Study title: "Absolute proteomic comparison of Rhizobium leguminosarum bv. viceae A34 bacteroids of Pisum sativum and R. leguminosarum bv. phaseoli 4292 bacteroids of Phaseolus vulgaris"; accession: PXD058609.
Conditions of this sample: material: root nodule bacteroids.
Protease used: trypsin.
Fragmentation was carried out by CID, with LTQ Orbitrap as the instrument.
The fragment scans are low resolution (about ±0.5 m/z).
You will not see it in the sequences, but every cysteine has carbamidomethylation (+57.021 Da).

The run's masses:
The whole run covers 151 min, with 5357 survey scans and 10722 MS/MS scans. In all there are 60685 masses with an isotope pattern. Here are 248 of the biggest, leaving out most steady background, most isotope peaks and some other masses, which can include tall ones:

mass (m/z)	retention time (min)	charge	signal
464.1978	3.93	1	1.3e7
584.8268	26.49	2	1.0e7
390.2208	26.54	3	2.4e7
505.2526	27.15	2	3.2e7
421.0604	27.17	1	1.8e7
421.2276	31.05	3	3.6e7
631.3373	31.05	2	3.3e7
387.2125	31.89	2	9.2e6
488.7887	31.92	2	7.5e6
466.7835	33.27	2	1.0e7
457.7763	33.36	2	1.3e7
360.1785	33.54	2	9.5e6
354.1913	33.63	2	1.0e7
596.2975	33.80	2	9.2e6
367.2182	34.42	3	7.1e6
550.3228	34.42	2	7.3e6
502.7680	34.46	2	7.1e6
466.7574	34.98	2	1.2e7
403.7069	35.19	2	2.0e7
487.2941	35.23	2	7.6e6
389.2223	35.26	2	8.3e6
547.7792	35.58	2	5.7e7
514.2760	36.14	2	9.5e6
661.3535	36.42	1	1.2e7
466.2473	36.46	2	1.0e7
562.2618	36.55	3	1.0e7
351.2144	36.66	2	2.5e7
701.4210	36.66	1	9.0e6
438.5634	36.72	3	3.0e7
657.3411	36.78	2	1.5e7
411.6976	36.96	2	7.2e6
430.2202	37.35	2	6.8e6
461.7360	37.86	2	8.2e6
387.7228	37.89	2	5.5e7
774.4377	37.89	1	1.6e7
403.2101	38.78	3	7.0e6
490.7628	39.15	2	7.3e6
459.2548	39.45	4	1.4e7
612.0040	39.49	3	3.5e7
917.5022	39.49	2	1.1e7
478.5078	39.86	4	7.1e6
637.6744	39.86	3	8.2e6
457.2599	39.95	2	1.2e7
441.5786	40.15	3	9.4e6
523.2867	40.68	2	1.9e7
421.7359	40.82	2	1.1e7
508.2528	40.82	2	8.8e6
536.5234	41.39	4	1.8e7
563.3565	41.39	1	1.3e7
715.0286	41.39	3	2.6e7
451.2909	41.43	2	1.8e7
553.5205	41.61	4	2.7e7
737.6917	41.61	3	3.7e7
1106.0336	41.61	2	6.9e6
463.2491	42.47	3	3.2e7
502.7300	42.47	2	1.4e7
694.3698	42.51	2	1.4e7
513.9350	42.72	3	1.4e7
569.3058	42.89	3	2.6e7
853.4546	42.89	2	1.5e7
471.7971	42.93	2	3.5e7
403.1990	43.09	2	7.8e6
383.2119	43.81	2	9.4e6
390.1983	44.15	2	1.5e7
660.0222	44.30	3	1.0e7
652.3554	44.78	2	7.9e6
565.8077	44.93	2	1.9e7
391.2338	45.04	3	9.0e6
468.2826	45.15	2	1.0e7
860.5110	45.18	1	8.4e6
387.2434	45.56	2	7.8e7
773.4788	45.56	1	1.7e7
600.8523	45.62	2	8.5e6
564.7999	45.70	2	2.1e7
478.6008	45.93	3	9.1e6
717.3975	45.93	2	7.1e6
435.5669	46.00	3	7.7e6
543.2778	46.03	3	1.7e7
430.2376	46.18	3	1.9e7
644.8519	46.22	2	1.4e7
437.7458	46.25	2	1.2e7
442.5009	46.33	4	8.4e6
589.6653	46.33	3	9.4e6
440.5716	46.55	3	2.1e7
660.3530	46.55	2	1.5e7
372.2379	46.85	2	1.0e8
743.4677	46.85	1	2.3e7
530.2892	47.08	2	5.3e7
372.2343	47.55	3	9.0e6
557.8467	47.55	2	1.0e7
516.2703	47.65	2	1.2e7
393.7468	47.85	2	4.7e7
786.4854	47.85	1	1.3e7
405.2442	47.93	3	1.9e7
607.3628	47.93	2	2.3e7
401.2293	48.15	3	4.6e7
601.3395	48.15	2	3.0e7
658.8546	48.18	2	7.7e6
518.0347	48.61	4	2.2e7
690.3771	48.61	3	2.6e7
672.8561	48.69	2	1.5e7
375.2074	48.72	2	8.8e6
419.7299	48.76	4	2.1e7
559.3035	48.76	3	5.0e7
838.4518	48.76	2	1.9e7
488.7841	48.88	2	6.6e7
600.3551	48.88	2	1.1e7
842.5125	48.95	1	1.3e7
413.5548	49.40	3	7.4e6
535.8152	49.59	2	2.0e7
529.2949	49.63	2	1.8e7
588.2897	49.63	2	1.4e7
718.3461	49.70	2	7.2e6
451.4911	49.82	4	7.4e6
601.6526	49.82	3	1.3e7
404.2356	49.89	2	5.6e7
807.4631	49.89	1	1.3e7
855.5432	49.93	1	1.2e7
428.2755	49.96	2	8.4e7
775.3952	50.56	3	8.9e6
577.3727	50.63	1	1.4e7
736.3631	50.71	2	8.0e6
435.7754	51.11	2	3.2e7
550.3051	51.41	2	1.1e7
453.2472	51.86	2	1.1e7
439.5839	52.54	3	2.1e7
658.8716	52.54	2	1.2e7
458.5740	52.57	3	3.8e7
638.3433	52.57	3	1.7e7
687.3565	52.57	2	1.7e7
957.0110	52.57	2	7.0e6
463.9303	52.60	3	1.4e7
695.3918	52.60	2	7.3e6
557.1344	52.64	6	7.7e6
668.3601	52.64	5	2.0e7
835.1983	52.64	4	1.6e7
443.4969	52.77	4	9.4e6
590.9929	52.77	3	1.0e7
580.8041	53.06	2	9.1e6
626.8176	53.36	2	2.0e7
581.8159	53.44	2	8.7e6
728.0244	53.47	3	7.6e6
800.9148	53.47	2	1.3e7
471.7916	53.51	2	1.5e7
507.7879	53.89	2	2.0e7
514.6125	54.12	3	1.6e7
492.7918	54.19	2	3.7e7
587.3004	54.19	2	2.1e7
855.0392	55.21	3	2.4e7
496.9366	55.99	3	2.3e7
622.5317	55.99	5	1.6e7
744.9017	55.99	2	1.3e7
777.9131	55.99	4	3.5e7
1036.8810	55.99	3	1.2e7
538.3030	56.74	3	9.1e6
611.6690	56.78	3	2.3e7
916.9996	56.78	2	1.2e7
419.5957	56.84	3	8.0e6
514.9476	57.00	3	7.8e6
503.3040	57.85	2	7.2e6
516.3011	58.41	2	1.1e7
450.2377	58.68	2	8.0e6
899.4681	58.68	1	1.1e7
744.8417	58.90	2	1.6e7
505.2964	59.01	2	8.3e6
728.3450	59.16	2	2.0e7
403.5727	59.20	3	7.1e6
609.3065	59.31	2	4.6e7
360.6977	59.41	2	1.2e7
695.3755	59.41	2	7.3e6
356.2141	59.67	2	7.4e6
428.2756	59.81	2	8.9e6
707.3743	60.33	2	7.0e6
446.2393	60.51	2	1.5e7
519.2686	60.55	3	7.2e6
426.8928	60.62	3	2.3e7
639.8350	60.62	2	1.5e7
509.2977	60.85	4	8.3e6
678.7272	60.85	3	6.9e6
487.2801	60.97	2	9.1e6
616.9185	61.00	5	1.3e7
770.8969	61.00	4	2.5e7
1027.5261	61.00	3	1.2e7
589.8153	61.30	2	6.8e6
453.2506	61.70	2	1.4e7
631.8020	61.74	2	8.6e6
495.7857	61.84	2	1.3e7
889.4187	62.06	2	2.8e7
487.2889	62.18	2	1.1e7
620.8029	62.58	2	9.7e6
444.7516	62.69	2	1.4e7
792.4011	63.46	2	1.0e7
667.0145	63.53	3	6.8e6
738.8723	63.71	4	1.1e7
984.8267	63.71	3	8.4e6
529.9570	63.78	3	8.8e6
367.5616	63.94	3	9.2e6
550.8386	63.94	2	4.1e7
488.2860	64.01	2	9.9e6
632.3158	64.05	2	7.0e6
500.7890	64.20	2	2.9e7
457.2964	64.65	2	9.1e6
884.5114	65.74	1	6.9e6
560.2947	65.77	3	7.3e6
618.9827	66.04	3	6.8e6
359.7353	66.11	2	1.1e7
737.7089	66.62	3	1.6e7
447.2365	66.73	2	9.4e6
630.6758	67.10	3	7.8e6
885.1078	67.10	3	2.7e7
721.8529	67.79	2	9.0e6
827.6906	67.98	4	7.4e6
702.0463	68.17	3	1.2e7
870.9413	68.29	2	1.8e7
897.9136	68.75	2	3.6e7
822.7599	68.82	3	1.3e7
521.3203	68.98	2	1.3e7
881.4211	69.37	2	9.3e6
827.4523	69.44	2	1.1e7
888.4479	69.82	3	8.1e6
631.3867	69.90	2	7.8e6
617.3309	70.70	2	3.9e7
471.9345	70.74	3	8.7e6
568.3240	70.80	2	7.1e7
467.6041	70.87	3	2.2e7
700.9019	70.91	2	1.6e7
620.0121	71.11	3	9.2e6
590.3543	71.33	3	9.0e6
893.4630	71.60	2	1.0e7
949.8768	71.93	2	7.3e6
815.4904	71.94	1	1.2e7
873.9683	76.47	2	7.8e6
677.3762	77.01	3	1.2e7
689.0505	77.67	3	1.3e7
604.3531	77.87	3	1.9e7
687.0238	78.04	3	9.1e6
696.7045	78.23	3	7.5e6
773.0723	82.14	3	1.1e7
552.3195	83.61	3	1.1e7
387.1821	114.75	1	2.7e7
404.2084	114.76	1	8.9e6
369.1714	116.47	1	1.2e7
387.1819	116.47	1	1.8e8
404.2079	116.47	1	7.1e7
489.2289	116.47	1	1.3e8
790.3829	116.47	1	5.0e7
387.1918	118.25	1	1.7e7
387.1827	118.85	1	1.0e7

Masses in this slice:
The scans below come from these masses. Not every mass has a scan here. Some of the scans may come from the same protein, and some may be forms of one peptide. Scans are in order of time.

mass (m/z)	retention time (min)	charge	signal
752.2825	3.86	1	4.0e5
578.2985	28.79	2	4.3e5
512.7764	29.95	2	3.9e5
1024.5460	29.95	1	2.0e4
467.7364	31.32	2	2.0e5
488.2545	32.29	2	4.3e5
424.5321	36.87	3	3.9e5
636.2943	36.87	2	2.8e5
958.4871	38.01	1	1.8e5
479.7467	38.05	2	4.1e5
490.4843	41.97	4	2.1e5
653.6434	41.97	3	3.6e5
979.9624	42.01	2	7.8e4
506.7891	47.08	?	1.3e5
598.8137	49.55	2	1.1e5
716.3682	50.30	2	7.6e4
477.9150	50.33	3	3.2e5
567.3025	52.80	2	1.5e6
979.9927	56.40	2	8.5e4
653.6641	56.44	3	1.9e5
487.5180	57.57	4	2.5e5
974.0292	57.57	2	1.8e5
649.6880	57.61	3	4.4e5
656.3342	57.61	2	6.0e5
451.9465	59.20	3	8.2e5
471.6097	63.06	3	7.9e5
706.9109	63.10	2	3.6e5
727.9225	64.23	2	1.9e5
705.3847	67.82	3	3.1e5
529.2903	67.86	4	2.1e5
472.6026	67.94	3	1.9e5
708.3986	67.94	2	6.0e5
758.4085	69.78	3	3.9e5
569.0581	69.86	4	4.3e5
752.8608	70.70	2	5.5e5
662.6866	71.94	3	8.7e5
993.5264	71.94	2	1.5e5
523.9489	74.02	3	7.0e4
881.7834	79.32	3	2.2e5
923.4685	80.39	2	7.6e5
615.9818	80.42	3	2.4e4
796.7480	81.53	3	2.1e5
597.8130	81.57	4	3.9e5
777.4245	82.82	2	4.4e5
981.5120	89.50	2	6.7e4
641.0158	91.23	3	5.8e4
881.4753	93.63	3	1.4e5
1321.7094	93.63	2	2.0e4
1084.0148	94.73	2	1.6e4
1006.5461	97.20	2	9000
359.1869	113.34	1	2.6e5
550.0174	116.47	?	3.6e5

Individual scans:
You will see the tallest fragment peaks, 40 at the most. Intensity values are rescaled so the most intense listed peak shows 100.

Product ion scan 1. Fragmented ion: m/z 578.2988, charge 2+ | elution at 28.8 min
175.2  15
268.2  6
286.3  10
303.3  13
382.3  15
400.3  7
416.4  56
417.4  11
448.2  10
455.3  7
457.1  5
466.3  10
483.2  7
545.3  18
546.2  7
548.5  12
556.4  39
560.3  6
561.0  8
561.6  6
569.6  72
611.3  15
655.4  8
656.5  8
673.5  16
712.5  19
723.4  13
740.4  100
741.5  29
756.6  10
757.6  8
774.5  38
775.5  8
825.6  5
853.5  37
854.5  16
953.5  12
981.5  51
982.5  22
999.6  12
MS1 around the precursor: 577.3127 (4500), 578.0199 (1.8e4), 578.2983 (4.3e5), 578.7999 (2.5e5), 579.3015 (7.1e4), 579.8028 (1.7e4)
Peak identities: 740.4 = b7 | 569.6 = precursor-18^2 | 416.4 = y3 | 981.5 = b9 | 774.5 = y6 | 853.5 = b8 | 741.5 = b7 iso1 | 982.5 = b9 iso1 | 545.3 = y4 | 854.5 = b8 iso1 | 673.5 = y5 | 382.3 = b4 | 611.3 = b6 | 175.2 = y1 | 723.4 = b7-17 | 303.3 = y2 | 953.5 = a9 | 417.4 = y3 iso1 | 286.3 = y2-17 | 756.6 = y6-18 | 466.3 = b5-17 | 775.5 = y6 iso1 | 656.5 = y5-17 | 655.4 = y5-18 | 483.2 = b5 | 546.2 = y4 iso1 | 455.3 = a5 | 825.6 = a8
Sequence: (pyro)-QGGRTQEIQR (prob. 99%)
Source protein: Ribonuclease PH (rph, B5ZMW8)

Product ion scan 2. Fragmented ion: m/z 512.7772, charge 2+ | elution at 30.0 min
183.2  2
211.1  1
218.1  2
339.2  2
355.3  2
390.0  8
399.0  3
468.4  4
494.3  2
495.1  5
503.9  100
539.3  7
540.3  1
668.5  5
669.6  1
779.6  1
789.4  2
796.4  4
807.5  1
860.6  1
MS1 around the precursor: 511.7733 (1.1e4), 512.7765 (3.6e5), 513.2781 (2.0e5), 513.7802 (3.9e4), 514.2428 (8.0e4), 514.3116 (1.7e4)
Peak identities: 503.9 = precursor-18^2 | 390.0 = y7-18^2 | 668.5 = y6 | 796.4 = y7 | 399.0 = y7^2 | 355.3 = y3 | 218.1 = y2 | 789.4 = b7-18 | 669.6 = y6 iso1 | 807.5 = b7
Sequence: EVQEALHAK (prob. 99%)
Source protein: Carboxypeptidase (PHAVU_001G120700g, V7CV93, Phaseolus vulgaris)

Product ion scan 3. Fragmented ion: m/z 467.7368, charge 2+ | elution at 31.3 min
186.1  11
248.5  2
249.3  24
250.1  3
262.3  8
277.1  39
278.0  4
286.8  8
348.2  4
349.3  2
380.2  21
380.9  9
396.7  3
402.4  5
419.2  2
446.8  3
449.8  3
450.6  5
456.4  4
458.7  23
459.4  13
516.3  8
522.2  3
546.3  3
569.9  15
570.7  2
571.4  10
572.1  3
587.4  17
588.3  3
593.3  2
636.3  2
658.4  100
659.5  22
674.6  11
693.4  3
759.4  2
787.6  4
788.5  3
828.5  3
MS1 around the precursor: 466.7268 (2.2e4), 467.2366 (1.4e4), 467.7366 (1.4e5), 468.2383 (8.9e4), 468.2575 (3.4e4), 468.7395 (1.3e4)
Peak identities: 658.4 = y7 | 277.1 = b2 | 249.3 = a2 | 458.7 = precursor-18^2 | 659.5 = y7 iso1 | 587.4 = y6 | 516.3 = y5 | 402.4 = y4 | 348.2 = b3 | 787.6 = y8 | 588.3 = y6 iso1 | 419.2 = b4
Sequence: FEAANPGTK (prob. 99%)
Source protein: ABC transporter substrate-binding protein (A4U53_00070, A0A179BUD2)

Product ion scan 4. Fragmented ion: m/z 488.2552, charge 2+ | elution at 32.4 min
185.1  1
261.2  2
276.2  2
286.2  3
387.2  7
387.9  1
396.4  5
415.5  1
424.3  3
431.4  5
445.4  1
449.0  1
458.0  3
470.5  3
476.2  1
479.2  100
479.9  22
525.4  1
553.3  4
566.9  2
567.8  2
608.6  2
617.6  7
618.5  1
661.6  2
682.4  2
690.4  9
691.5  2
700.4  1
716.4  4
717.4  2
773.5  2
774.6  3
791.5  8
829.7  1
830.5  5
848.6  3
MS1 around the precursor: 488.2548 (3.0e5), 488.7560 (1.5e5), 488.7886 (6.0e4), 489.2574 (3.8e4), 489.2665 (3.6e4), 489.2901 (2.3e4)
Peak identities: 479.2 = precursor-18^2 | 690.4 = y6 | 791.5 = y7 | 396.4 = y7^2 | 286.2 = b3 | 276.2 = y2 | 691.5 = y6 iso1
Sequence: LATPTTDEK (prob. 75%)
Source protein: Tryptophan synthase alpha chain (trpA, A0A2K9ZA01), if the peptide is right

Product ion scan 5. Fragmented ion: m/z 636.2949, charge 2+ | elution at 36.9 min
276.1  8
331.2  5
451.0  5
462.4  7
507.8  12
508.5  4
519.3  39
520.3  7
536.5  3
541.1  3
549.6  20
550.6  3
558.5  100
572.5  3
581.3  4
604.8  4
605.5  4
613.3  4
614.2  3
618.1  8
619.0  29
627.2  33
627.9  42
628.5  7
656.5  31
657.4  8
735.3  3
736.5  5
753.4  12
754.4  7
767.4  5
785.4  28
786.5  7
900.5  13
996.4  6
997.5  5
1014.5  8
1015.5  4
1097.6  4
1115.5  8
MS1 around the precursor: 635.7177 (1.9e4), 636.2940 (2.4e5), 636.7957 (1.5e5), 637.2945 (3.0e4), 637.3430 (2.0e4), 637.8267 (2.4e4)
Peak identities: 558.5 = y9^2 | 519.3 = y4 | 627.2 = precursor-18^2 | 656.5 = y5 | 785.4 = y6 | 549.6 = b10^2 or y9-18^2 | 900.5 = y7 | 507.8 = y8^2 | 753.4 = b7 | 657.4 = y5 iso1 | 1115.5 = y9 | 1014.5 = y8 | 276.1 = y2 | 786.5 = y6 iso1 | 754.4 = b7 iso1 | 462.4 = y3 | 520.3 = y4 iso1 | 736.5 = b7-17 | 767.4 = y6-18 | 451.0 = y7^2 | 1015.5 = y8 iso1 | 735.3 = b7-18
Sequence: GVTNDEHGWTR (prob. 99%)
Source protein: Branched-chain-amino-acid aminotransferase (GGI64_005572, A0A7Z0J164)

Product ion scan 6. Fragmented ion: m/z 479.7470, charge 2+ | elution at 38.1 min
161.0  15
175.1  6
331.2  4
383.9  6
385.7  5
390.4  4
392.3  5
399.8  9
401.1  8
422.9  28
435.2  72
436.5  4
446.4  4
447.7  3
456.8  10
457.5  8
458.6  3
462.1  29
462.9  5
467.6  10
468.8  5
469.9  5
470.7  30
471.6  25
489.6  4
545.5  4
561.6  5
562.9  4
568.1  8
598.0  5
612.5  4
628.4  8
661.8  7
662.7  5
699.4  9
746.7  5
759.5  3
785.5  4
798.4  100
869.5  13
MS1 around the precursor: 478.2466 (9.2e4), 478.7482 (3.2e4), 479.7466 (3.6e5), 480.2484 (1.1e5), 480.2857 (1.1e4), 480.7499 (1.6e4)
Peak identities: 798.4 = b8 | 470.7 = precursor-18^2 | 161.0 = y2 | 869.5 = b9 | 699.4 = b7 | 628.4 = b6 | 331.2 = y4
Sequence: VAAEEQAVAA (prob. 90%)
Source protein: 50S ribosomal protein L17 (rplQ, A0ACD5F8N8)

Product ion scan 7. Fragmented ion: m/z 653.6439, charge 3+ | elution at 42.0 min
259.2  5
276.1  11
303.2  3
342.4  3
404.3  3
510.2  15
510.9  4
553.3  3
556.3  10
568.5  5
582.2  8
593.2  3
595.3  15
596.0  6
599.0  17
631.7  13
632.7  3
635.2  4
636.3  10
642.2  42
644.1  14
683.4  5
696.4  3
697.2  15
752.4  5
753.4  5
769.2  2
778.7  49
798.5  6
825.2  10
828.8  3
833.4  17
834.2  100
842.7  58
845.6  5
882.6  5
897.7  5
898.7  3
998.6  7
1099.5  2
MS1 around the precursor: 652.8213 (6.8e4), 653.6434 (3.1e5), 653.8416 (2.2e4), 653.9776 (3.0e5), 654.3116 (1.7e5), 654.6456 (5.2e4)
Peak identities: 842.7 = y14^2 | 778.7 = y13^2 | 833.4 = y14-18^2 | 697.2 = y12^2 | 636.3 = b5-18 | 556.3 = y9^2 or y14-18^3 | 998.6 = y8 | 798.5 = y6 | 683.4 = y5 | 259.2 = b2-17 | 568.5 = y4 | 404.3 = b3 | 303.2 = y2 | 696.4 = b12^2 | 342.4 = y5^2
Sequence: FQQYSGHITVDDQHQR (prob. 99%)
Source protein: Carboxypeptidase (PHAVU_001G120700g, V7CV93, Phaseolus vulgaris)

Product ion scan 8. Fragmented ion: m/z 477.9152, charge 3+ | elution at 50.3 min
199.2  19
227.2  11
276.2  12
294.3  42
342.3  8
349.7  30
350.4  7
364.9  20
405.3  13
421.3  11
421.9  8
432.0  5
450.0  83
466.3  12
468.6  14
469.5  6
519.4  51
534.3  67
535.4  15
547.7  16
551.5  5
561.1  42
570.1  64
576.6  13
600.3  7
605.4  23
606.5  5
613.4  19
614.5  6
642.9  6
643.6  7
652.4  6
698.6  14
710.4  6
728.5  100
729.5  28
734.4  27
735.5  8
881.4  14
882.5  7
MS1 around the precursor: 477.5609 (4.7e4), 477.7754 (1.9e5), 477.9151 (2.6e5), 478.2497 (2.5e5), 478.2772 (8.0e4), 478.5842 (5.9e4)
Peak identities: 450.0 = y7^2 | 534.3 = b4 | 570.1 = b9^2 | 294.3 = y2 | 349.7 = y5^2 | 734.4 = b6 | 605.4 = b5 | 535.4 = b4 iso1 | 881.4 = b7 | 405.3 = y6-18^2 or y3-18 | 276.2 = y2-18 or y4^2 | 735.5 = b6 iso1 | 643.6 = b10^2 | 882.5 = b7 iso1 | 551.5 = y4 | 606.5 = b5 iso1
Sequence: RVYDAEFKEFK (prob. 99%)
Source protein: Substrate binding domain of ABC-type glycine betaine transport system family protein (DLJ82_5098, A0A2Z4YNM0)

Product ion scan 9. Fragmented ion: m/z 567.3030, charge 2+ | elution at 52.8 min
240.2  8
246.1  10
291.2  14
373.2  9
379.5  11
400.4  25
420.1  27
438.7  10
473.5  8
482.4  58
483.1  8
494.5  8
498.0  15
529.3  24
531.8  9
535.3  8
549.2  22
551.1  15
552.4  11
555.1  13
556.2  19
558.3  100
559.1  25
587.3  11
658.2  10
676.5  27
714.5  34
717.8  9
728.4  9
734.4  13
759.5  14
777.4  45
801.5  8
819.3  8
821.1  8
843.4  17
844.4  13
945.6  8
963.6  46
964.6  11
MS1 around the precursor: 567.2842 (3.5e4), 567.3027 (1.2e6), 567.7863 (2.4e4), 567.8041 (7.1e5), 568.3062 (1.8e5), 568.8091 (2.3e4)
Peak identities: 558.3 = precursor-18^2 | 482.4 = y9^2 | 963.6 = y9 | 777.4 = y7 | 676.5 = y6 | 400.4 = y4 | 529.3 = y5 | 734.4 = b7 | 587.3 = b6-18 | 964.6 = y9 iso1 | 246.1 = y2 | 531.8 = y10^2 | 945.6 = y9-18 | 240.2 = b3-18 | 473.5 = y9-18^2
Sequence: AVSVTFEPGAR (prob. 99%)
Source protein: Cupin domain-containing protein (EHI47_26145, A0A444HRC9)

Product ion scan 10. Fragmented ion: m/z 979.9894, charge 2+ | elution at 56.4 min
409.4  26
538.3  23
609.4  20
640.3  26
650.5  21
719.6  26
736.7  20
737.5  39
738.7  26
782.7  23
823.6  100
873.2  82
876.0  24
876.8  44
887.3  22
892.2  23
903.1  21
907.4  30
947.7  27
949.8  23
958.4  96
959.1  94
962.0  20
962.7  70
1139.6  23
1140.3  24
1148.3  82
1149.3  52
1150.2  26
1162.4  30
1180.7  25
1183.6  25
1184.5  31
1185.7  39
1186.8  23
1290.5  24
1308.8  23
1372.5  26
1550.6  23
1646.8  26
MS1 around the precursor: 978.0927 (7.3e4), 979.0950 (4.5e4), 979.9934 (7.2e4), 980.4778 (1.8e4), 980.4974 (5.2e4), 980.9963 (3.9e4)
Peak identities: 823.6 = y14^2 | 873.2 = y15^2 | 737.5 = y6 | 907.4 = b16^2 | 719.6 = y6-18 | 409.4 = y3 | 1180.7 = y10 | 538.3 = y4 | 1550.6 = b14 | 1308.8 = y11 | 736.7 = y12^2 | 609.4 = y5
Sequence: TLVSSYQNETVKAEFDK (prob. 99%)
Source protein: Lipoprotein (DLJ82_6374, A0A2Z4YV18)

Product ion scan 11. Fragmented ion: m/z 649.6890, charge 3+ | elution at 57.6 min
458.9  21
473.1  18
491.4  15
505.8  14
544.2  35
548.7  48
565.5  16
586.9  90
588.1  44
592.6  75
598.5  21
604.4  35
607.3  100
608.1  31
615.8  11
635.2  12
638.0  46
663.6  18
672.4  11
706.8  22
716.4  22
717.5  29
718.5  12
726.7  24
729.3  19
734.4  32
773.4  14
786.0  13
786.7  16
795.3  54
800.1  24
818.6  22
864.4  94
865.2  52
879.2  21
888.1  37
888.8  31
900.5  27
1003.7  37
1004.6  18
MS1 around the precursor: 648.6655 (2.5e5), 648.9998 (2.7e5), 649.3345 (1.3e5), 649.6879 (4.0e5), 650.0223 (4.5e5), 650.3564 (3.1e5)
Peak identities: 607.3 = y12^2 | 592.6 = y16^3 | 795.3 = y15^2 | 888.1 = y16^2 | 1003.7 = y10 | 604.4 = y6 | 734.4 = b6 | 717.5 = y7 | 726.7 = y14^2 | 818.6 = y8 | 716.4 = b6-18 | 598.5 = y12-18^2 | 729.3 = b13^2 | 1004.6 = y10 iso1 | 663.6 = b12-18^2 | 565.5 = b10^2 | 491.4 = y5 | 786.0 = y15-18^2 | 718.5 = y7 iso1 | 672.4 = b12^2 | 615.8 = b11^2
Sequence: TAWHTHPLGQTLIVTSGK (prob. 99%)
Source protein: Cupin domain-containing protein (EHI47_26145, A0A444HRC9)

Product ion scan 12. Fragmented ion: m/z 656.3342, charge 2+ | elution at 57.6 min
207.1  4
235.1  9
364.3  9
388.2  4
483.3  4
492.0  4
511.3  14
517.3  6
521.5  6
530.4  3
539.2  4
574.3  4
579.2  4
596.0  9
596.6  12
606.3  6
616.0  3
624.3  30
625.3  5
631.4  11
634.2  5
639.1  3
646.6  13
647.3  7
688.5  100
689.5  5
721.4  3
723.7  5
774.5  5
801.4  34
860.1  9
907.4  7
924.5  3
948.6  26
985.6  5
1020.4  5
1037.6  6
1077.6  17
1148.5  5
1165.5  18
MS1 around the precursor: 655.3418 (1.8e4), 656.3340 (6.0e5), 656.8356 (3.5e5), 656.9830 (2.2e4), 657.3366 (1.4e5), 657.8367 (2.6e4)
Peak identities: 688.5 = y6 | 801.4 = y7 | 624.3 = b5 | 948.6 = y8 | 1165.5 = b10 | 1077.6 = y9 | 511.3 = b4 | 631.4 = y5 | 235.1 = b2 | 364.3 = b3 | 907.4 = b8-17 | 647.3 = precursor-18^2 | 606.3 = b5-18 | 1037.6 = b9 | 517.3 = y4 | 625.3 = b5 iso1 | 689.5 = y6 iso1 | 1020.4 = b9-17 | 539.2 = y9^2 | 483.3 = a4 | 207.1 = a2 | 388.2 = y3 | 924.5 = b8
Sequence: YAEFIGNEIQK (prob. 99%)
Source protein: PrkA family serine protein kinase (A4A59_05830, A0A154I7Q3)

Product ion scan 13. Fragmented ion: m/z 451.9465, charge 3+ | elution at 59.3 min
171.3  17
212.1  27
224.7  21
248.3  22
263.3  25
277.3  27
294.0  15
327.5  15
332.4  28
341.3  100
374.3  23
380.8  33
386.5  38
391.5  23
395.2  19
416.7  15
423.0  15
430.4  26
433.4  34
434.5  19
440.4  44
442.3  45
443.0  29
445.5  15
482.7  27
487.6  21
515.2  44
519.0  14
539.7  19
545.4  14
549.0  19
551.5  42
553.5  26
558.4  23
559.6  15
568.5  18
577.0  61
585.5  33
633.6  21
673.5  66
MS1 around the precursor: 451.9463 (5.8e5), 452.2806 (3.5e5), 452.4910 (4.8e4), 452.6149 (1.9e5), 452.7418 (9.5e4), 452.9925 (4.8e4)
Peak identities: 341.3 = b3 or b6^2 | 673.5 = y6 | 440.4 = b4 | 585.5 = y10^2 | 332.4 = b6-18^2 | 277.3 = b5^2 | 553.5 = b5 | 430.4 = y4 | 171.3 = b3^2
Sequence: ALRVLQNEGLIK (prob. 70%)
Source protein: Lipoprotein (DLJ82_6374, A0A2Z4YV18), if the peptide is right

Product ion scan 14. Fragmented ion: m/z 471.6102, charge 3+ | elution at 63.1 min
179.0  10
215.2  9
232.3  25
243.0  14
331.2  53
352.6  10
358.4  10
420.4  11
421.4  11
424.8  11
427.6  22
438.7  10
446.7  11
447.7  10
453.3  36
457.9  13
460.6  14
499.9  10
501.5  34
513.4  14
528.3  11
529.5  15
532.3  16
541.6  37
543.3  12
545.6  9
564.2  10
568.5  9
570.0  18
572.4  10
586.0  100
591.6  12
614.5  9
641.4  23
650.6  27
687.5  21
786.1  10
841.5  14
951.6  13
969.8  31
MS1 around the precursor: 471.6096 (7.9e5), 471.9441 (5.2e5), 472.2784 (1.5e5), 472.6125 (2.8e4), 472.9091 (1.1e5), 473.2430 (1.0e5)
Peak identities: 586.0 = y11^2 | 331.2 = y3 | 541.6 = b10^2 | 501.5 = y5 | 969.8 = b9 | 650.6 = y12^2 | 232.3 = y2 | 687.5 = y7 | 529.5 = y10^2 | 243.0 = b4^2 or b2 | 841.5 = b7 | 951.6 = b9-18 | 591.6 = b11^2 | 572.4 = y6 | 215.2 = a2 or y2-17
Sequence: IEIKELDAGIVGR (prob. 99%)
Source protein: Lipoprotein (DLJ82_6374, A0A2Z4YV18)

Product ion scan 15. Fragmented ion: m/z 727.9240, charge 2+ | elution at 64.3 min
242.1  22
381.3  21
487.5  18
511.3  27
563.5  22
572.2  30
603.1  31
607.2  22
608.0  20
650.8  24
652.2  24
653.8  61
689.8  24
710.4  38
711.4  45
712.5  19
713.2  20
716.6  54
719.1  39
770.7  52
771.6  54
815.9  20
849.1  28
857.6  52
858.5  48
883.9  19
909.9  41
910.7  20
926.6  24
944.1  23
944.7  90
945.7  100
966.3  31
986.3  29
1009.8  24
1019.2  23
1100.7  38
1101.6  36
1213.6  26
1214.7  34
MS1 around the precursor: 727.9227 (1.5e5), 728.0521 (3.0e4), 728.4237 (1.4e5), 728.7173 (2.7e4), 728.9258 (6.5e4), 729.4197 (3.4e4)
Peak identities: 944.7 = y9 | 770.7 = y7 | 857.6 = y8 | 719.1 = precursor-18^2 | 1100.7 = y11 | 511.3 = b5 | 1213.6 = y12 | 926.6 = y9-18 | 242.1 = b2 | 487.5 = y4
Sequence: LQLGVSSPSVQALR (prob. 90%)
Source protein: Amidase (A4U53_10290, A0A179B857)

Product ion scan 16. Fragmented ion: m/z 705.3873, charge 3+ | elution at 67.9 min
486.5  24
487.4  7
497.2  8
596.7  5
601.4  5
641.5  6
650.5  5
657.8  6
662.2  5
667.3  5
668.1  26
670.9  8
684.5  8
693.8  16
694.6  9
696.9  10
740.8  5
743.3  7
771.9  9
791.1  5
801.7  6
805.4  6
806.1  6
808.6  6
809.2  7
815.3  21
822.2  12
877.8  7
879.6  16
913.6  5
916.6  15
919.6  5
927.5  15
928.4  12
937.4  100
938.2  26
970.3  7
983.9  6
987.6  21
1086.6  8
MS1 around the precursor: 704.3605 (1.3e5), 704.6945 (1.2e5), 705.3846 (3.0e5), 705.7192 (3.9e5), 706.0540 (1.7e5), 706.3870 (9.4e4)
Peak identities: 937.4 = y18^2 | 668.1 = y19^3 | 486.5 = y4 | 815.3 = b16^2 | 987.6 = y9 | 879.6 = y17^2 | 916.6 = y8 | 927.5 = b9 | 822.2 = y16^2 | 771.9 = y15^2 | 684.5 = y6-18 | 1086.6 = y10 | 487.4 = y4 iso1 | 801.7 = y7 | 601.4 = y5
Sequence: LKDDTGILATVADVTDNPKK (prob. 99%)
Source protein: Lipoprotein (DLJ82_6374, A0A2Z4YV18)

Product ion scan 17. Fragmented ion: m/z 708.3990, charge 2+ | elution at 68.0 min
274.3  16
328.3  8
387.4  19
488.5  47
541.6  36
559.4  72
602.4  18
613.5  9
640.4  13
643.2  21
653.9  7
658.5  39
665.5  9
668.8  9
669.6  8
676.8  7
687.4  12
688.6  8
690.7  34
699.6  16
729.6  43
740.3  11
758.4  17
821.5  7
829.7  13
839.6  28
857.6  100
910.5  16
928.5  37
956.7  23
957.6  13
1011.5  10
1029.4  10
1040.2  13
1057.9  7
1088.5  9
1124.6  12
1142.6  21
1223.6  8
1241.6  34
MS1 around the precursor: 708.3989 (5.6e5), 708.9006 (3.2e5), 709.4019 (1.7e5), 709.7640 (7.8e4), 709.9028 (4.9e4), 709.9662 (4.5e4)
Peak identities: 857.6 = y8 | 559.4 = y5 | 488.5 = y4 | 729.6 = y7 | 658.5 = y6 | 928.5 = b10 | 839.6 = y8-18 or b9-18 | 956.7 = y9 | 1142.6 = b12 | 387.4 = y3 | 758.4 = b8 | 699.6 = precursor-18^2 | 274.3 = y2 | 910.5 = b10-18 | 957.6 = y9 iso1 | 640.4 = y6-18 | 1124.6 = b12-18 | 687.4 = b7 | 1029.4 = b11 | 1011.5 = b11-18 | 613.5 = y12-18^2 | 1223.6 = b13-18
Sequence: ATADTVQAVATLVR (prob. 99%)
Source protein: Tryptophan synthase alpha chain (trpA, A0A2K9ZA01)

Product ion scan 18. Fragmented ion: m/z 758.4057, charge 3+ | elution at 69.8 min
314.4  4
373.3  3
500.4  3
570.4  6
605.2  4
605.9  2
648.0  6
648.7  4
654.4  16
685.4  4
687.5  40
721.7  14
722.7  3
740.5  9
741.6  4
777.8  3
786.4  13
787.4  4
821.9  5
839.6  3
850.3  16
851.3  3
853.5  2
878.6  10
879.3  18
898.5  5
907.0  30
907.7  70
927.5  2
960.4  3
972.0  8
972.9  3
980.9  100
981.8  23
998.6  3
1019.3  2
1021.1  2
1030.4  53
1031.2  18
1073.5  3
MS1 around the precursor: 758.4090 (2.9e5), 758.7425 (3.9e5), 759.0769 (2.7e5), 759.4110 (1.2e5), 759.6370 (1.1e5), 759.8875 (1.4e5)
Peak identities: 980.9 = y19^2 | 1030.4 = y20^2 | 687.5 = y20^3 | 907.0 = y18^2 | 850.3 = y16^2 | 654.4 = y19^3 | 721.7 = y13^2 | 786.4 = y14^2 | 878.6 = y17^2 | 740.5 = y7 | 972.0 = y19-18^2 or y19-17^2 | 570.4 = y5 | 648.0 = y12^2 | 741.6 = y7 iso1 | 314.4 = b3 | 685.4 = b8-18 | 500.4 = b5-18 | 1021.1 = y20-18^2
Sequence: TLVFGGGAEFPDRADGLPGLKR (prob. 90%)
Source protein: Substrate binding domain of ABC-type glycine betaine transport system family protein (DLJ82_5098, A0A2Z4YNM0)

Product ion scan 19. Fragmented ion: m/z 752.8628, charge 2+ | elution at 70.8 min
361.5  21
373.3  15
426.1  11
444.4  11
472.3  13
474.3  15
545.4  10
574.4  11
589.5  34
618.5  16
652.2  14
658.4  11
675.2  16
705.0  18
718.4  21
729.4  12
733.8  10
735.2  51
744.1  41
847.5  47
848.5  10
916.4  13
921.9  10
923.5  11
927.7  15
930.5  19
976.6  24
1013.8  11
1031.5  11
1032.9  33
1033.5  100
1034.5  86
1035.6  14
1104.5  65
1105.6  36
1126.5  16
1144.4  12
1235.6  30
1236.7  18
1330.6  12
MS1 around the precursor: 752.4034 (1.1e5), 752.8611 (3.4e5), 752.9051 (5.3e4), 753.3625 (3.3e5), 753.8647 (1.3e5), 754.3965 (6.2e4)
Peak identities: 1033.5 = y8 | 1104.5 = y9 | 847.5 = y6 | 744.1 = precursor-18^2 | 1105.6 = y9 iso1 | 589.5 = y4 | 1235.6 = y10 | 976.6 = y7 | 718.4 = y5 | 361.5 = y2 | 1236.7 = y10 iso1 | 675.2 = y11^2 | 1126.5 = b11-18 | 618.5 = y10^2 | 474.3 = y3 | 373.3 = a4 | 472.3 = b5 | 916.4 = b9 | 1330.6 = b12 | 444.4 = a5 | 1031.5 = b10 | 658.4 = b7 | 848.5 = y6 iso1
Sequence: VGIMAGEEEDIWR (prob. 99%)
Source protein: Lipoprotein (DLJ82_6374, A0A2Z4YV18)

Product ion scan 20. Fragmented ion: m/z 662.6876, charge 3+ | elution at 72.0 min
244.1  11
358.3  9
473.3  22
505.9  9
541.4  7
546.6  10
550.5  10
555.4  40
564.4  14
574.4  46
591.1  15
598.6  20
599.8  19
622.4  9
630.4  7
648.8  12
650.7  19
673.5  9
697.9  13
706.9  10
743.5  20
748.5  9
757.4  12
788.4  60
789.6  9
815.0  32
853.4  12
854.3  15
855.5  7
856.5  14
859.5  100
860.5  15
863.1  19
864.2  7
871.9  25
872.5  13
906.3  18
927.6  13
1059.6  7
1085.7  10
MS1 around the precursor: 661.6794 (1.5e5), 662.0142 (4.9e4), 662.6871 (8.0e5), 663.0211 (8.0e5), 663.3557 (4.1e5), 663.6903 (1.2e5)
Compared with scan 16, this peptide measures about 128.10 Da lighter. Recurring here: that scan's b9 and b16^2. Shifted by that mass: that scan's y4 to 358.3 (y3 here), y5 to 473.3 (y4 here), y7 to 673.5 (y6 here), y8 to 788.4 (y7 here), y9 to 859.5 (y8 here).
Peak identities: 859.5 = y8 | 788.4 = y7 | 574.4 = y5 | 555.4 = b11-18^2 or b5-18 | 815.0 = b16^2 | 871.9 = b17^2 | 473.3 = y4 | 743.5 = b7 | 863.1 = b17-18^2 | 591.1 = b12-18^2 | 860.5 = y8 iso1 | 564.4 = b11^2 | 856.5 = b8 | 697.9 = b14-18^2 | 927.6 = b9 | 757.4 = b15^2 | 244.1 = y2 | 706.9 = b14^2 | 673.5 = y6 | 789.6 = y7 iso1 | 748.5 = b15-18^2 | 505.9 = b10-18^2 | 358.3 = y3 | 622.4 = y12^2 | 1059.6 = y10 | 630.4 = b6
Sequence: LKDDTGILATVADVTDNPK (prob. 99%)
Source protein: Lipoprotein (DLJ82_6374, A0A2Z4YV18)

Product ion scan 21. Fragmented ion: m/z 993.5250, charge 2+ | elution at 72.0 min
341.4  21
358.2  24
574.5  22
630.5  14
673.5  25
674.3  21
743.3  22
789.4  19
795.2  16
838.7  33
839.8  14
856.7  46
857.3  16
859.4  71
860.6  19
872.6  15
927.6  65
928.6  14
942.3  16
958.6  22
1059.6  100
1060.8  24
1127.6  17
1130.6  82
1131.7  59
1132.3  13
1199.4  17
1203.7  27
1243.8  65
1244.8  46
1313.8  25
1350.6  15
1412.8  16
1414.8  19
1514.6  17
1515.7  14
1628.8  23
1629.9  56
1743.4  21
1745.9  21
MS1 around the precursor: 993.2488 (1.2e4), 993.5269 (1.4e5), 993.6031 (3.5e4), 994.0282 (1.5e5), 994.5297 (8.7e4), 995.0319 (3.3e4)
The same neutral mass as scan 20, in a different charge state and at about the same time. Shared peaks include that scan's b7, b8, b9, y3, y5, y6, y8 and y10.
Peak identities: 1059.6 = y10 | 1130.6 = y11 | 859.4 = y8 | 1243.8 = y12 | 927.6 = b9 | 1131.7 = y11 iso1 | 1629.9 = y16 | 856.7 = b8 | 1244.8 = y12 iso1 | 838.7 = b8-18 | 673.5 = y6 | 1313.8 = b13 | 358.2 = y3 | 1628.8 = b16 | 958.6 = y9 | 574.5 = y5 | 743.3 = b7 | 341.4 = y3-17 | 860.6 = y8 iso1 | 1127.6 = b11 | 1412.8 = b14 | 630.5 = b6 | 928.6 = b9 iso1 | 839.8 = b8-18 iso1
Sequence: LKDDTGILATVADVTDNPK (prob. 99%)
Source protein: Lipoprotein (DLJ82_6374, A0A2Z4YV18)

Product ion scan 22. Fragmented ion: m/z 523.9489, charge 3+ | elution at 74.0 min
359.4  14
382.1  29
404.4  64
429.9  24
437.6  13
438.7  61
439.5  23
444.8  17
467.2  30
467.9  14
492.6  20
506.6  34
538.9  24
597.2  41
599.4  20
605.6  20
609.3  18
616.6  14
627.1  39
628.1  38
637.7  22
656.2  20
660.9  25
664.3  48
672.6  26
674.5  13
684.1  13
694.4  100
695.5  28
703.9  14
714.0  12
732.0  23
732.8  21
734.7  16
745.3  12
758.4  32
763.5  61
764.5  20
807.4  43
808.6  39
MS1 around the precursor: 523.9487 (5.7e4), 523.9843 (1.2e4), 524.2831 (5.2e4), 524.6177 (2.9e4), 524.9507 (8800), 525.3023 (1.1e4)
Peak identities: 694.4 = y6 | 404.4 = y7^2 | 763.5 = b8 | 438.7 = b9^2 | 664.3 = b7 | 807.4 = y7 | 467.2 = b10^2 | 695.5 = y6 iso1 | 429.9 = b9-18^2 | 764.5 = b8 iso1 | 656.2 = b13^2 | 605.6 = b12^2
Sequence: HGLPSDGVLGEFTLK (prob. 99%)
Source protein: Amidase (A4U53_10290, A0A179B857)

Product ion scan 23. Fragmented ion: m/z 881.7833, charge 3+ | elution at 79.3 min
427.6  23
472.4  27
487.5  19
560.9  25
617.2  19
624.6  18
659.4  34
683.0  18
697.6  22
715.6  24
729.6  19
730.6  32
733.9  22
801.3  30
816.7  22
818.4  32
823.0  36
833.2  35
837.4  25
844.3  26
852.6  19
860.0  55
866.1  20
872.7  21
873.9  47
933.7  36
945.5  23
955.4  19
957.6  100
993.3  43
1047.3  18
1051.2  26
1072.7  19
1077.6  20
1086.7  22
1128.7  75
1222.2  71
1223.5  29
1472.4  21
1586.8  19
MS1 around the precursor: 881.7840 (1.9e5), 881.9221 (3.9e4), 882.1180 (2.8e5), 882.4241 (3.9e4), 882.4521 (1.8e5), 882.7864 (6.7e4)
Peak identities: 957.6 = y18^2 | 1128.7 = y11 | 1222.2 = y23^2 | 993.3 = y19^2 | 823.0 = y15^2 | 659.4 = b6 | 730.6 = b7 | 472.4 = y4 | 715.6 = y13^2 | 1086.7 = b21^2 | 816.7 = y8 | 872.7 = y16^2 | 1077.6 = b21-18^2 | 1586.8 = b15 | 729.6 = y7
Sequence: SIDDLDAGIVNTDWALKSGLSPAER (prob. 90%)
Source protein: Lipoprotein (DLJ82_6374, A0A2Z4YV18)

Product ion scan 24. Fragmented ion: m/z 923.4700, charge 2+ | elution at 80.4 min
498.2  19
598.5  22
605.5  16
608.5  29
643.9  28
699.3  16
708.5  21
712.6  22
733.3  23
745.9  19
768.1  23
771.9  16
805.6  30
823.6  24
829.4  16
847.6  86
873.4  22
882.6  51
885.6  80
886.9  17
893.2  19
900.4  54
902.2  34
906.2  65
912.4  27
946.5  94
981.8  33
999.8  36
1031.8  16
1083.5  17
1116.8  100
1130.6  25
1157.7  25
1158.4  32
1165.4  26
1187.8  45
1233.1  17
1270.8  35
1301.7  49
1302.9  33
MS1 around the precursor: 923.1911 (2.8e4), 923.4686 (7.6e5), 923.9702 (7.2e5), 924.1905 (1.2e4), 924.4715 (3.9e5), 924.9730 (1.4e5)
Peak identities: 1116.8 = y10 | 946.5 = y8 | 847.6 = y7 | 900.4 = b9 | 882.6 = b9-18 | 1187.8 = y11 | 999.8 = b10 | 823.6 = y15^2 | 733.3 = y6 | 712.6 = b7-18 | 708.5 = y13^2
Sequence: SIDDLDAGIVNTDWALK (prob. 99%)
Source protein: Lipoprotein (DLJ82_6374, A0A2Z4YV18)

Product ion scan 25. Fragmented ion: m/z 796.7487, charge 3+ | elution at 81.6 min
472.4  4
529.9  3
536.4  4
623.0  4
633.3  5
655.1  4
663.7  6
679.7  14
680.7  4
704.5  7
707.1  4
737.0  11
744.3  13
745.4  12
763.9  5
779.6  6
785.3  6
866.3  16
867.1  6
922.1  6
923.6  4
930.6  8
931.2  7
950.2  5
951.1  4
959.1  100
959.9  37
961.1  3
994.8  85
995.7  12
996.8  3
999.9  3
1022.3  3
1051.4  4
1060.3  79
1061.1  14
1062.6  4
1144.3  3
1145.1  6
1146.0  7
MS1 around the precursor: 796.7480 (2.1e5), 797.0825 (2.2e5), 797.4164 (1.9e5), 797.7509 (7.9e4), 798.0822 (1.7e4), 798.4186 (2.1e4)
Peak identities: 959.1 = y17^2 | 994.8 = y18^2 | 1060.3 = y19^2 | 866.3 = y15^2 | 679.7 = y12^2 | 744.3 = b13^2 | 737.0 = y13^2 | 930.6 = y16^2 | 704.5 = y7 | 1145.1 = y21^2 | 633.3 = y6 | 472.4 = b5 | 623.0 = y11^2 | 1022.3 = b19^2 | 529.9 = y10^2
Sequence: VGIMAGEEEDIWRVVASEAAKK (prob. 99%)
Source protein: Lipoprotein (DLJ82_6374, A0A2Z4YV18)

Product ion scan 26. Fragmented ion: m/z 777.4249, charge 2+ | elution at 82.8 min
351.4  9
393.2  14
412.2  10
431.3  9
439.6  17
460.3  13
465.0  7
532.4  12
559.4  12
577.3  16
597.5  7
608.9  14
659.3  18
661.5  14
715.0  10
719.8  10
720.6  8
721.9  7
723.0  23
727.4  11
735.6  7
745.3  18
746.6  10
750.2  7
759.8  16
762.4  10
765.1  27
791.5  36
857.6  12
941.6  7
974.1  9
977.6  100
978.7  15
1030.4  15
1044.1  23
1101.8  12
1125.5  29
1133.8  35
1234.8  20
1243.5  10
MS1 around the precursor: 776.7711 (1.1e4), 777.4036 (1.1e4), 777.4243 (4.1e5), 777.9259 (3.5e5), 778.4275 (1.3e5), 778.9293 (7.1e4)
Peak identities: 977.6 = y8 | 791.5 = y7 | 1133.8 = y10 | 1234.8 = y11 | 745.3 = b7-18 | 577.3 = b6 | 978.7 = y8 iso1 | 393.2 = a4 or y3-18 | 460.3 = b5-18 | 559.4 = b6-18 | 735.6 = a7
Sequence: VGYTGVWPIGLYTK (prob. 90%)
Source protein: Lipoprotein (DLJ82_6374, A0A2Z4YV18)

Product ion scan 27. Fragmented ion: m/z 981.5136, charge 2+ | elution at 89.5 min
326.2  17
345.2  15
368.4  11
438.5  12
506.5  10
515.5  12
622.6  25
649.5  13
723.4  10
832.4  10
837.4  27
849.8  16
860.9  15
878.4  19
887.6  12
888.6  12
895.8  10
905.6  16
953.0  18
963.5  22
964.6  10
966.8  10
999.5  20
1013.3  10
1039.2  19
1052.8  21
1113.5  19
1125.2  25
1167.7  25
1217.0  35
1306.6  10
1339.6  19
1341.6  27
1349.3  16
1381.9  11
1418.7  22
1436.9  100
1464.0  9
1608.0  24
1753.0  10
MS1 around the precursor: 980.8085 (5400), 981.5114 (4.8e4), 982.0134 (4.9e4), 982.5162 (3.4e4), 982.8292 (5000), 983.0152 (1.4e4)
Peak identities: 1436.9 = y12 | 837.4 = y7 | 622.6 = y5 | 1608.0 = y14 | 1339.6 = y11 | 1113.5 = y9 | 953.0 = y17^2 | 849.8 = b9 | 860.9 = y15^2 | 887.6 = y16-18^2 | 723.4 = y6
Sequence: GIAIGNPLLEFNTDFNAR (prob. 99%)
Source protein: Carboxypeptidase (PHAVU_001G120700g, V7CV93, Phaseolus vulgaris)

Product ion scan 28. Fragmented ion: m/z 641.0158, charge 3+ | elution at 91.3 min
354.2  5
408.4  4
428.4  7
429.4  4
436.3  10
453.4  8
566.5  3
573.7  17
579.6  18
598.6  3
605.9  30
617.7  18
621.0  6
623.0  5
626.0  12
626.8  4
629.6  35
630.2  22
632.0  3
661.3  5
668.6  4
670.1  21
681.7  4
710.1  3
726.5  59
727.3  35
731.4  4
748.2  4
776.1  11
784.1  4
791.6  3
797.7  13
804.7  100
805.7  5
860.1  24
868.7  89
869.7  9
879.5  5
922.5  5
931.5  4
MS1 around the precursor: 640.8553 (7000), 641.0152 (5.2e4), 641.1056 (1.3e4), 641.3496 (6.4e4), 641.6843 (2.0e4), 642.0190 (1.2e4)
Peak identities: 804.7 = y14^2 | 868.7 = y15^2 | 726.5 = y12^2 | 670.1 = y11^2 | 617.7 = y16^3 | 579.6 = y15^3 | 776.1 = y13^2 | 428.4 = y4
Sequence: ANQGVLEFVEMFKAPIK (prob. 90%)
Source protein: PrkA family serine protein kinase (A4A59_05830, A0A154I7Q3)

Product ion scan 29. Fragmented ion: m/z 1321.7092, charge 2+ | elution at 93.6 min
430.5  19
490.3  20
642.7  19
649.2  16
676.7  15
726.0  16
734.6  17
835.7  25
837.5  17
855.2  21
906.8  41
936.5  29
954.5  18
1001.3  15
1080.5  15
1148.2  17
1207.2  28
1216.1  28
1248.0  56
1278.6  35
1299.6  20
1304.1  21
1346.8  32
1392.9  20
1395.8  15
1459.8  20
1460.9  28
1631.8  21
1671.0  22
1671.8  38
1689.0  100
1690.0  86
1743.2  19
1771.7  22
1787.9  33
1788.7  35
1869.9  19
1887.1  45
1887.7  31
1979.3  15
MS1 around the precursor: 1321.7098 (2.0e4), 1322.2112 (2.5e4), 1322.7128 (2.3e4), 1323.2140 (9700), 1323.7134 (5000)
Peak identities: 1689.0 = y17 | 1690.0 = y17 iso1 | 1248.0 = y12 | 1887.1 = y19 | 906.8 = y9 | 1278.6 = b15-18 | 1788.7 = y18 iso1 | 1787.9 = y18 | 1346.8 = y13 | 936.5 = b11-18 | 1216.1 = y26^2 | 835.7 = y8 | 1671.0 = y17-18 | 1631.8 = y16 | 1459.8 = y14 | 954.5 = b11 | 734.6 = y7 | 837.5 = b10-18 | 1979.3 = b22-17 | 1395.8 = b16
Sequence: VIGGSADGVVVGTAIVNQVATSLTNDGK (prob. 90%)
Source protein: Tryptophan synthase alpha chain (trpA, A0A2K9ZA01)

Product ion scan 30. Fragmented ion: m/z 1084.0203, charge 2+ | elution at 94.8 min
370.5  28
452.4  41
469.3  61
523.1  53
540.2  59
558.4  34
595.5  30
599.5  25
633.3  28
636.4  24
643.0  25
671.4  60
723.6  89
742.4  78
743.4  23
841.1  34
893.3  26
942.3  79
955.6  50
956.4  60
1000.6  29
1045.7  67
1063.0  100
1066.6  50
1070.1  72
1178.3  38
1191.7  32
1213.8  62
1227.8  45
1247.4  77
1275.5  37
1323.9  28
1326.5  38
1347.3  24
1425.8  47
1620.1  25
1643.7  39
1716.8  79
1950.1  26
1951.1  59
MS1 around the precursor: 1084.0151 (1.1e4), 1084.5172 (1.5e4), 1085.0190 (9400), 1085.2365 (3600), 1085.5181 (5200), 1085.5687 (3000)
Peak identities: 723.6 = y6 | 742.4 = b8 | 1213.8 = y10 | 469.3 = b5 | 671.4 = b7 | 540.2 = b6 | 1425.8 = y12 | 452.4 = y4 | 1326.5 = y11 | 1950.1 = b18 | 743.4 = b8 iso1
Sequence: (pyro)-QGDNAAMAVIEFVDRDAYAK (prob. 85%)
Source protein: 50S ribosomal protein L17 (rplQ, A0ACD5F8N8)

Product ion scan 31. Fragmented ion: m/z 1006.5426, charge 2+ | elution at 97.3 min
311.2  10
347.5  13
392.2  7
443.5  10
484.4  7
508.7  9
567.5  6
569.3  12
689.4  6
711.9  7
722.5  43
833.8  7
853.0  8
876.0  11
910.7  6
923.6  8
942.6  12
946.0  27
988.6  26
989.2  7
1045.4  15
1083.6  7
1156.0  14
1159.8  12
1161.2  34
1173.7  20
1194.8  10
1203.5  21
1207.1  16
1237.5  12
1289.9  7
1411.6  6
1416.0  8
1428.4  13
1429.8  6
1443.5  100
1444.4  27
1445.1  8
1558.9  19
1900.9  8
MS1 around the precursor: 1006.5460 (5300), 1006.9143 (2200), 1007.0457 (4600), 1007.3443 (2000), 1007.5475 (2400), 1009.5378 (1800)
Peak identities: 1443.5 = y14 | 722.5 = y14^2 | 1444.4 = y14 iso1 | 1558.9 = y15 | 347.5 = y3 | 569.3 = b5 | 443.5 = y4-17 | 1289.9 = y12 | 1083.6 = b10
Sequence: INLLDPGECAGLLEGILSK (prob. 75%)
Source protein: Short chain dehydrogenase family protein (DLJ82_3624, A0A2Z4YIQ3), if the peptide is right

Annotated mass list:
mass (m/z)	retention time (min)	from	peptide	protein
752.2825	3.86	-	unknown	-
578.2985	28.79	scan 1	(pyro)-QGGRTQEIQR	rph
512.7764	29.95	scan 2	EVQEALHAK	Carboxypeptidase (V7CV93)
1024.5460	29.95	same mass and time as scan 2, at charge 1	EVQEALHAK	Carboxypeptidase (V7CV93)
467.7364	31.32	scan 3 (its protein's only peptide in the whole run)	FEAANPGTK	ABC transporter substrate-binding protein (A0A179BUD2) (rests on one peptide)
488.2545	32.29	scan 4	LATPTTDEK (uncertain)	trpA, if the peptide is right
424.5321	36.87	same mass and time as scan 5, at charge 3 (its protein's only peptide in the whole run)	GVTNDEHGWTR	Branched-chain-amino-acid aminotransferase (A0A7Z0J164) (rests on one peptide)
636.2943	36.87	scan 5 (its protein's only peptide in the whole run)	GVTNDEHGWTR	Branched-chain-amino-acid aminotransferase (A0A7Z0J164) (rests on one peptide)
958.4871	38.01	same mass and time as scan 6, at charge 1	VAAEEQAVAA	rplQ
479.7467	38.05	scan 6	VAAEEQAVAA	rplQ
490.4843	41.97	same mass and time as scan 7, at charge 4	FQQYSGHITVDDQHQR	Carboxypeptidase (V7CV93)
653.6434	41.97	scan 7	FQQYSGHITVDDQHQR	Carboxypeptidase (V7CV93)
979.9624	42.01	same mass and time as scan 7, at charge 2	FQQYSGHITVDDQHQR	Carboxypeptidase (V7CV93)
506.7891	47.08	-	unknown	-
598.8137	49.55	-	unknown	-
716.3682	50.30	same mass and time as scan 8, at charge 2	RVYDAEFKEFK	Substrate binding domain of ABC-type glycine betaine transport system family protein (A0A2Z4YNM0)
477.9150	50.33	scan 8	RVYDAEFKEFK	Substrate binding domain of ABC-type glycine betaine transport system family protein (A0A2Z4YNM0)
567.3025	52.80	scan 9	AVSVTFEPGAR	Cupin domain-containing protein (A0A444HRC9)
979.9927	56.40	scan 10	TLVSSYQNETVKAEFDK	Lipoprotein (A0A2Z4YV18)
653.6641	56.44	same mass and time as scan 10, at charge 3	TLVSSYQNETVKAEFDK	Lipoprotein (A0A2Z4YV18)
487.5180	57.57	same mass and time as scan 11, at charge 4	TAWHTHPLGQTLIVTSGK	Cupin domain-containing protein (A0A444HRC9)
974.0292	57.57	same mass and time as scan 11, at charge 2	TAWHTHPLGQTLIVTSGK	Cupin domain-containing protein (A0A444HRC9)
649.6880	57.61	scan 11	TAWHTHPLGQTLIVTSGK	Cupin domain-containing protein (A0A444HRC9)
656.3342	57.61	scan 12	YAEFIGNEIQK	PrkA family serine protein kinase (A0A154I7Q3)
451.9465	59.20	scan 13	ALRVLQNEGLIK (uncertain)	Lipoprotein (A0A2Z4YV18), if the peptide is right
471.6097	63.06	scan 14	IEIKELDAGIVGR	Lipoprotein (A0A2Z4YV18)
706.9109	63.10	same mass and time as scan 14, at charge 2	IEIKELDAGIVGR	Lipoprotein (A0A2Z4YV18)
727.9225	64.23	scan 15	LQLGVSSPSVQALR	Amidase (A0A179B857)
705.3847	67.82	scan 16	LKDDTGILATVADVTDNPKK	Lipoprotein (A0A2Z4YV18)
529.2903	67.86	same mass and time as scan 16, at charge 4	LKDDTGILATVADVTDNPKK	Lipoprotein (A0A2Z4YV18)
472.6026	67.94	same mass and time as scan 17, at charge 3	ATADTVQAVATLVR	trpA
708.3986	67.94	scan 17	ATADTVQAVATLVR	trpA
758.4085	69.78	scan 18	TLVFGGGAEFPDRADGLPGLKR	Substrate binding domain of ABC-type glycine betaine transport system family protein (A0A2Z4YNM0)
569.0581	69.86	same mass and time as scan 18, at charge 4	TLVFGGGAEFPDRADGLPGLKR	Substrate binding domain of ABC-type glycine betaine transport system family protein (A0A2Z4YNM0)
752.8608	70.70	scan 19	VGIMAGEEEDIWR	Lipoprotein (A0A2Z4YV18)
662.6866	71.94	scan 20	LKDDTGILATVADVTDNPK	Lipoprotein (A0A2Z4YV18)
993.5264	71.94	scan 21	LKDDTGILATVADVTDNPK	Lipoprotein (A0A2Z4YV18)
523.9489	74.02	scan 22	HGLPSDGVLGEFTLK	Amidase (A0A179B857)
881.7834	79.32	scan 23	SIDDLDAGIVNTDWALKSGLSPAER	Lipoprotein (A0A2Z4YV18)
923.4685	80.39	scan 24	SIDDLDAGIVNTDWALK	Lipoprotein (A0A2Z4YV18)
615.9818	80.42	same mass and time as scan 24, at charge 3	SIDDLDAGIVNTDWALK	Lipoprotein (A0A2Z4YV18)
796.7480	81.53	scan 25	VGIMAGEEEDIWRVVASEAAKK	Lipoprotein (A0A2Z4YV18)
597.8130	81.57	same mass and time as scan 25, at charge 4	VGIMAGEEEDIWRVVASEAAKK	Lipoprotein (A0A2Z4YV18)
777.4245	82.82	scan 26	VGYTGVWPIGLYTK	Lipoprotein (A0A2Z4YV18)
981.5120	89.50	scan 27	GIAIGNPLLEFNTDFNAR	Carboxypeptidase (V7CV93)
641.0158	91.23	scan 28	ANQGVLEFVEMFKAPIK	PrkA family serine protein kinase (A0A154I7Q3)
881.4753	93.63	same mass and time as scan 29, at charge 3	VIGGSADGVVVGTAIVNQVATSLTNDGK	trpA
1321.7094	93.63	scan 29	VIGGSADGVVVGTAIVNQVATSLTNDGK	trpA
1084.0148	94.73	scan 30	(pyro)-QGDNAAMAVIEFVDRDAYAK	rplQ
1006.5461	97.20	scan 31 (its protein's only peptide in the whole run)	INLLDPGECAGLLEGILSK (uncertain)	Short chain dehydrogenase family protein (A0A2Z4YIQ3), if the peptide is right (rests on one peptide)
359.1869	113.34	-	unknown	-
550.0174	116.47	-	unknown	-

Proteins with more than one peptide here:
- Scans 2, 7 and 27: 3 peptides of Carboxypeptidase (PHAVU_001G120700g, V7CV93, Phaseolus vulgaris). These scans cover residues 43-58, 202-219 and 320-328 of its 459 residues.
- Scans 6 and 30: 2 peptides of 50S ribosomal protein L17 (rplQ, A0ACD5F8N8). These scans cover residues 104-123 and 131-140 of its 140 residues.
- Scans 8 and 18: 2 peptides of Substrate binding domain of ABC-type glycine betaine transport system family protein (DLJ82_5098, A0A2Z4YNM0). These scans cover residues 154-185 of its 295 residues.
- Scans 9 and 11: 2 peptides of Cupin domain-containing protein (EHI47_26145, A0A444HRC9). These scans cover residues 46-74 of its 140 residues.
- Scans 10, 14, 16, 19, 20, 21, 23, 24, 25 and 26: 9 peptides of Lipoprotein (DLJ82_6374, A0A2Z4YV18). These scans cover residues 46-67, 116-129, 167-224 and 253-269 of its 279 residues. Scan 13 may belong here too.
- Scans 12 and 28: 2 peptides of PrkA family serine protein kinase (A4A59_05830, A0A154I7Q3). These scans cover residues 257-273 and 482-492 of its 647 residues.
- Scans 15 and 22: 2 peptides of Amidase (A4U53_10290, A0A179B857). These scans cover residues 106-119 and 153-167 of its 433 residues.
- Scans 17 and 29: 2 peptides of Tryptophan synthase alpha chain (trpA, A0A2K9ZA01). These scans cover residues 223-264 of its 279 residues. Scan 4 may belong here too.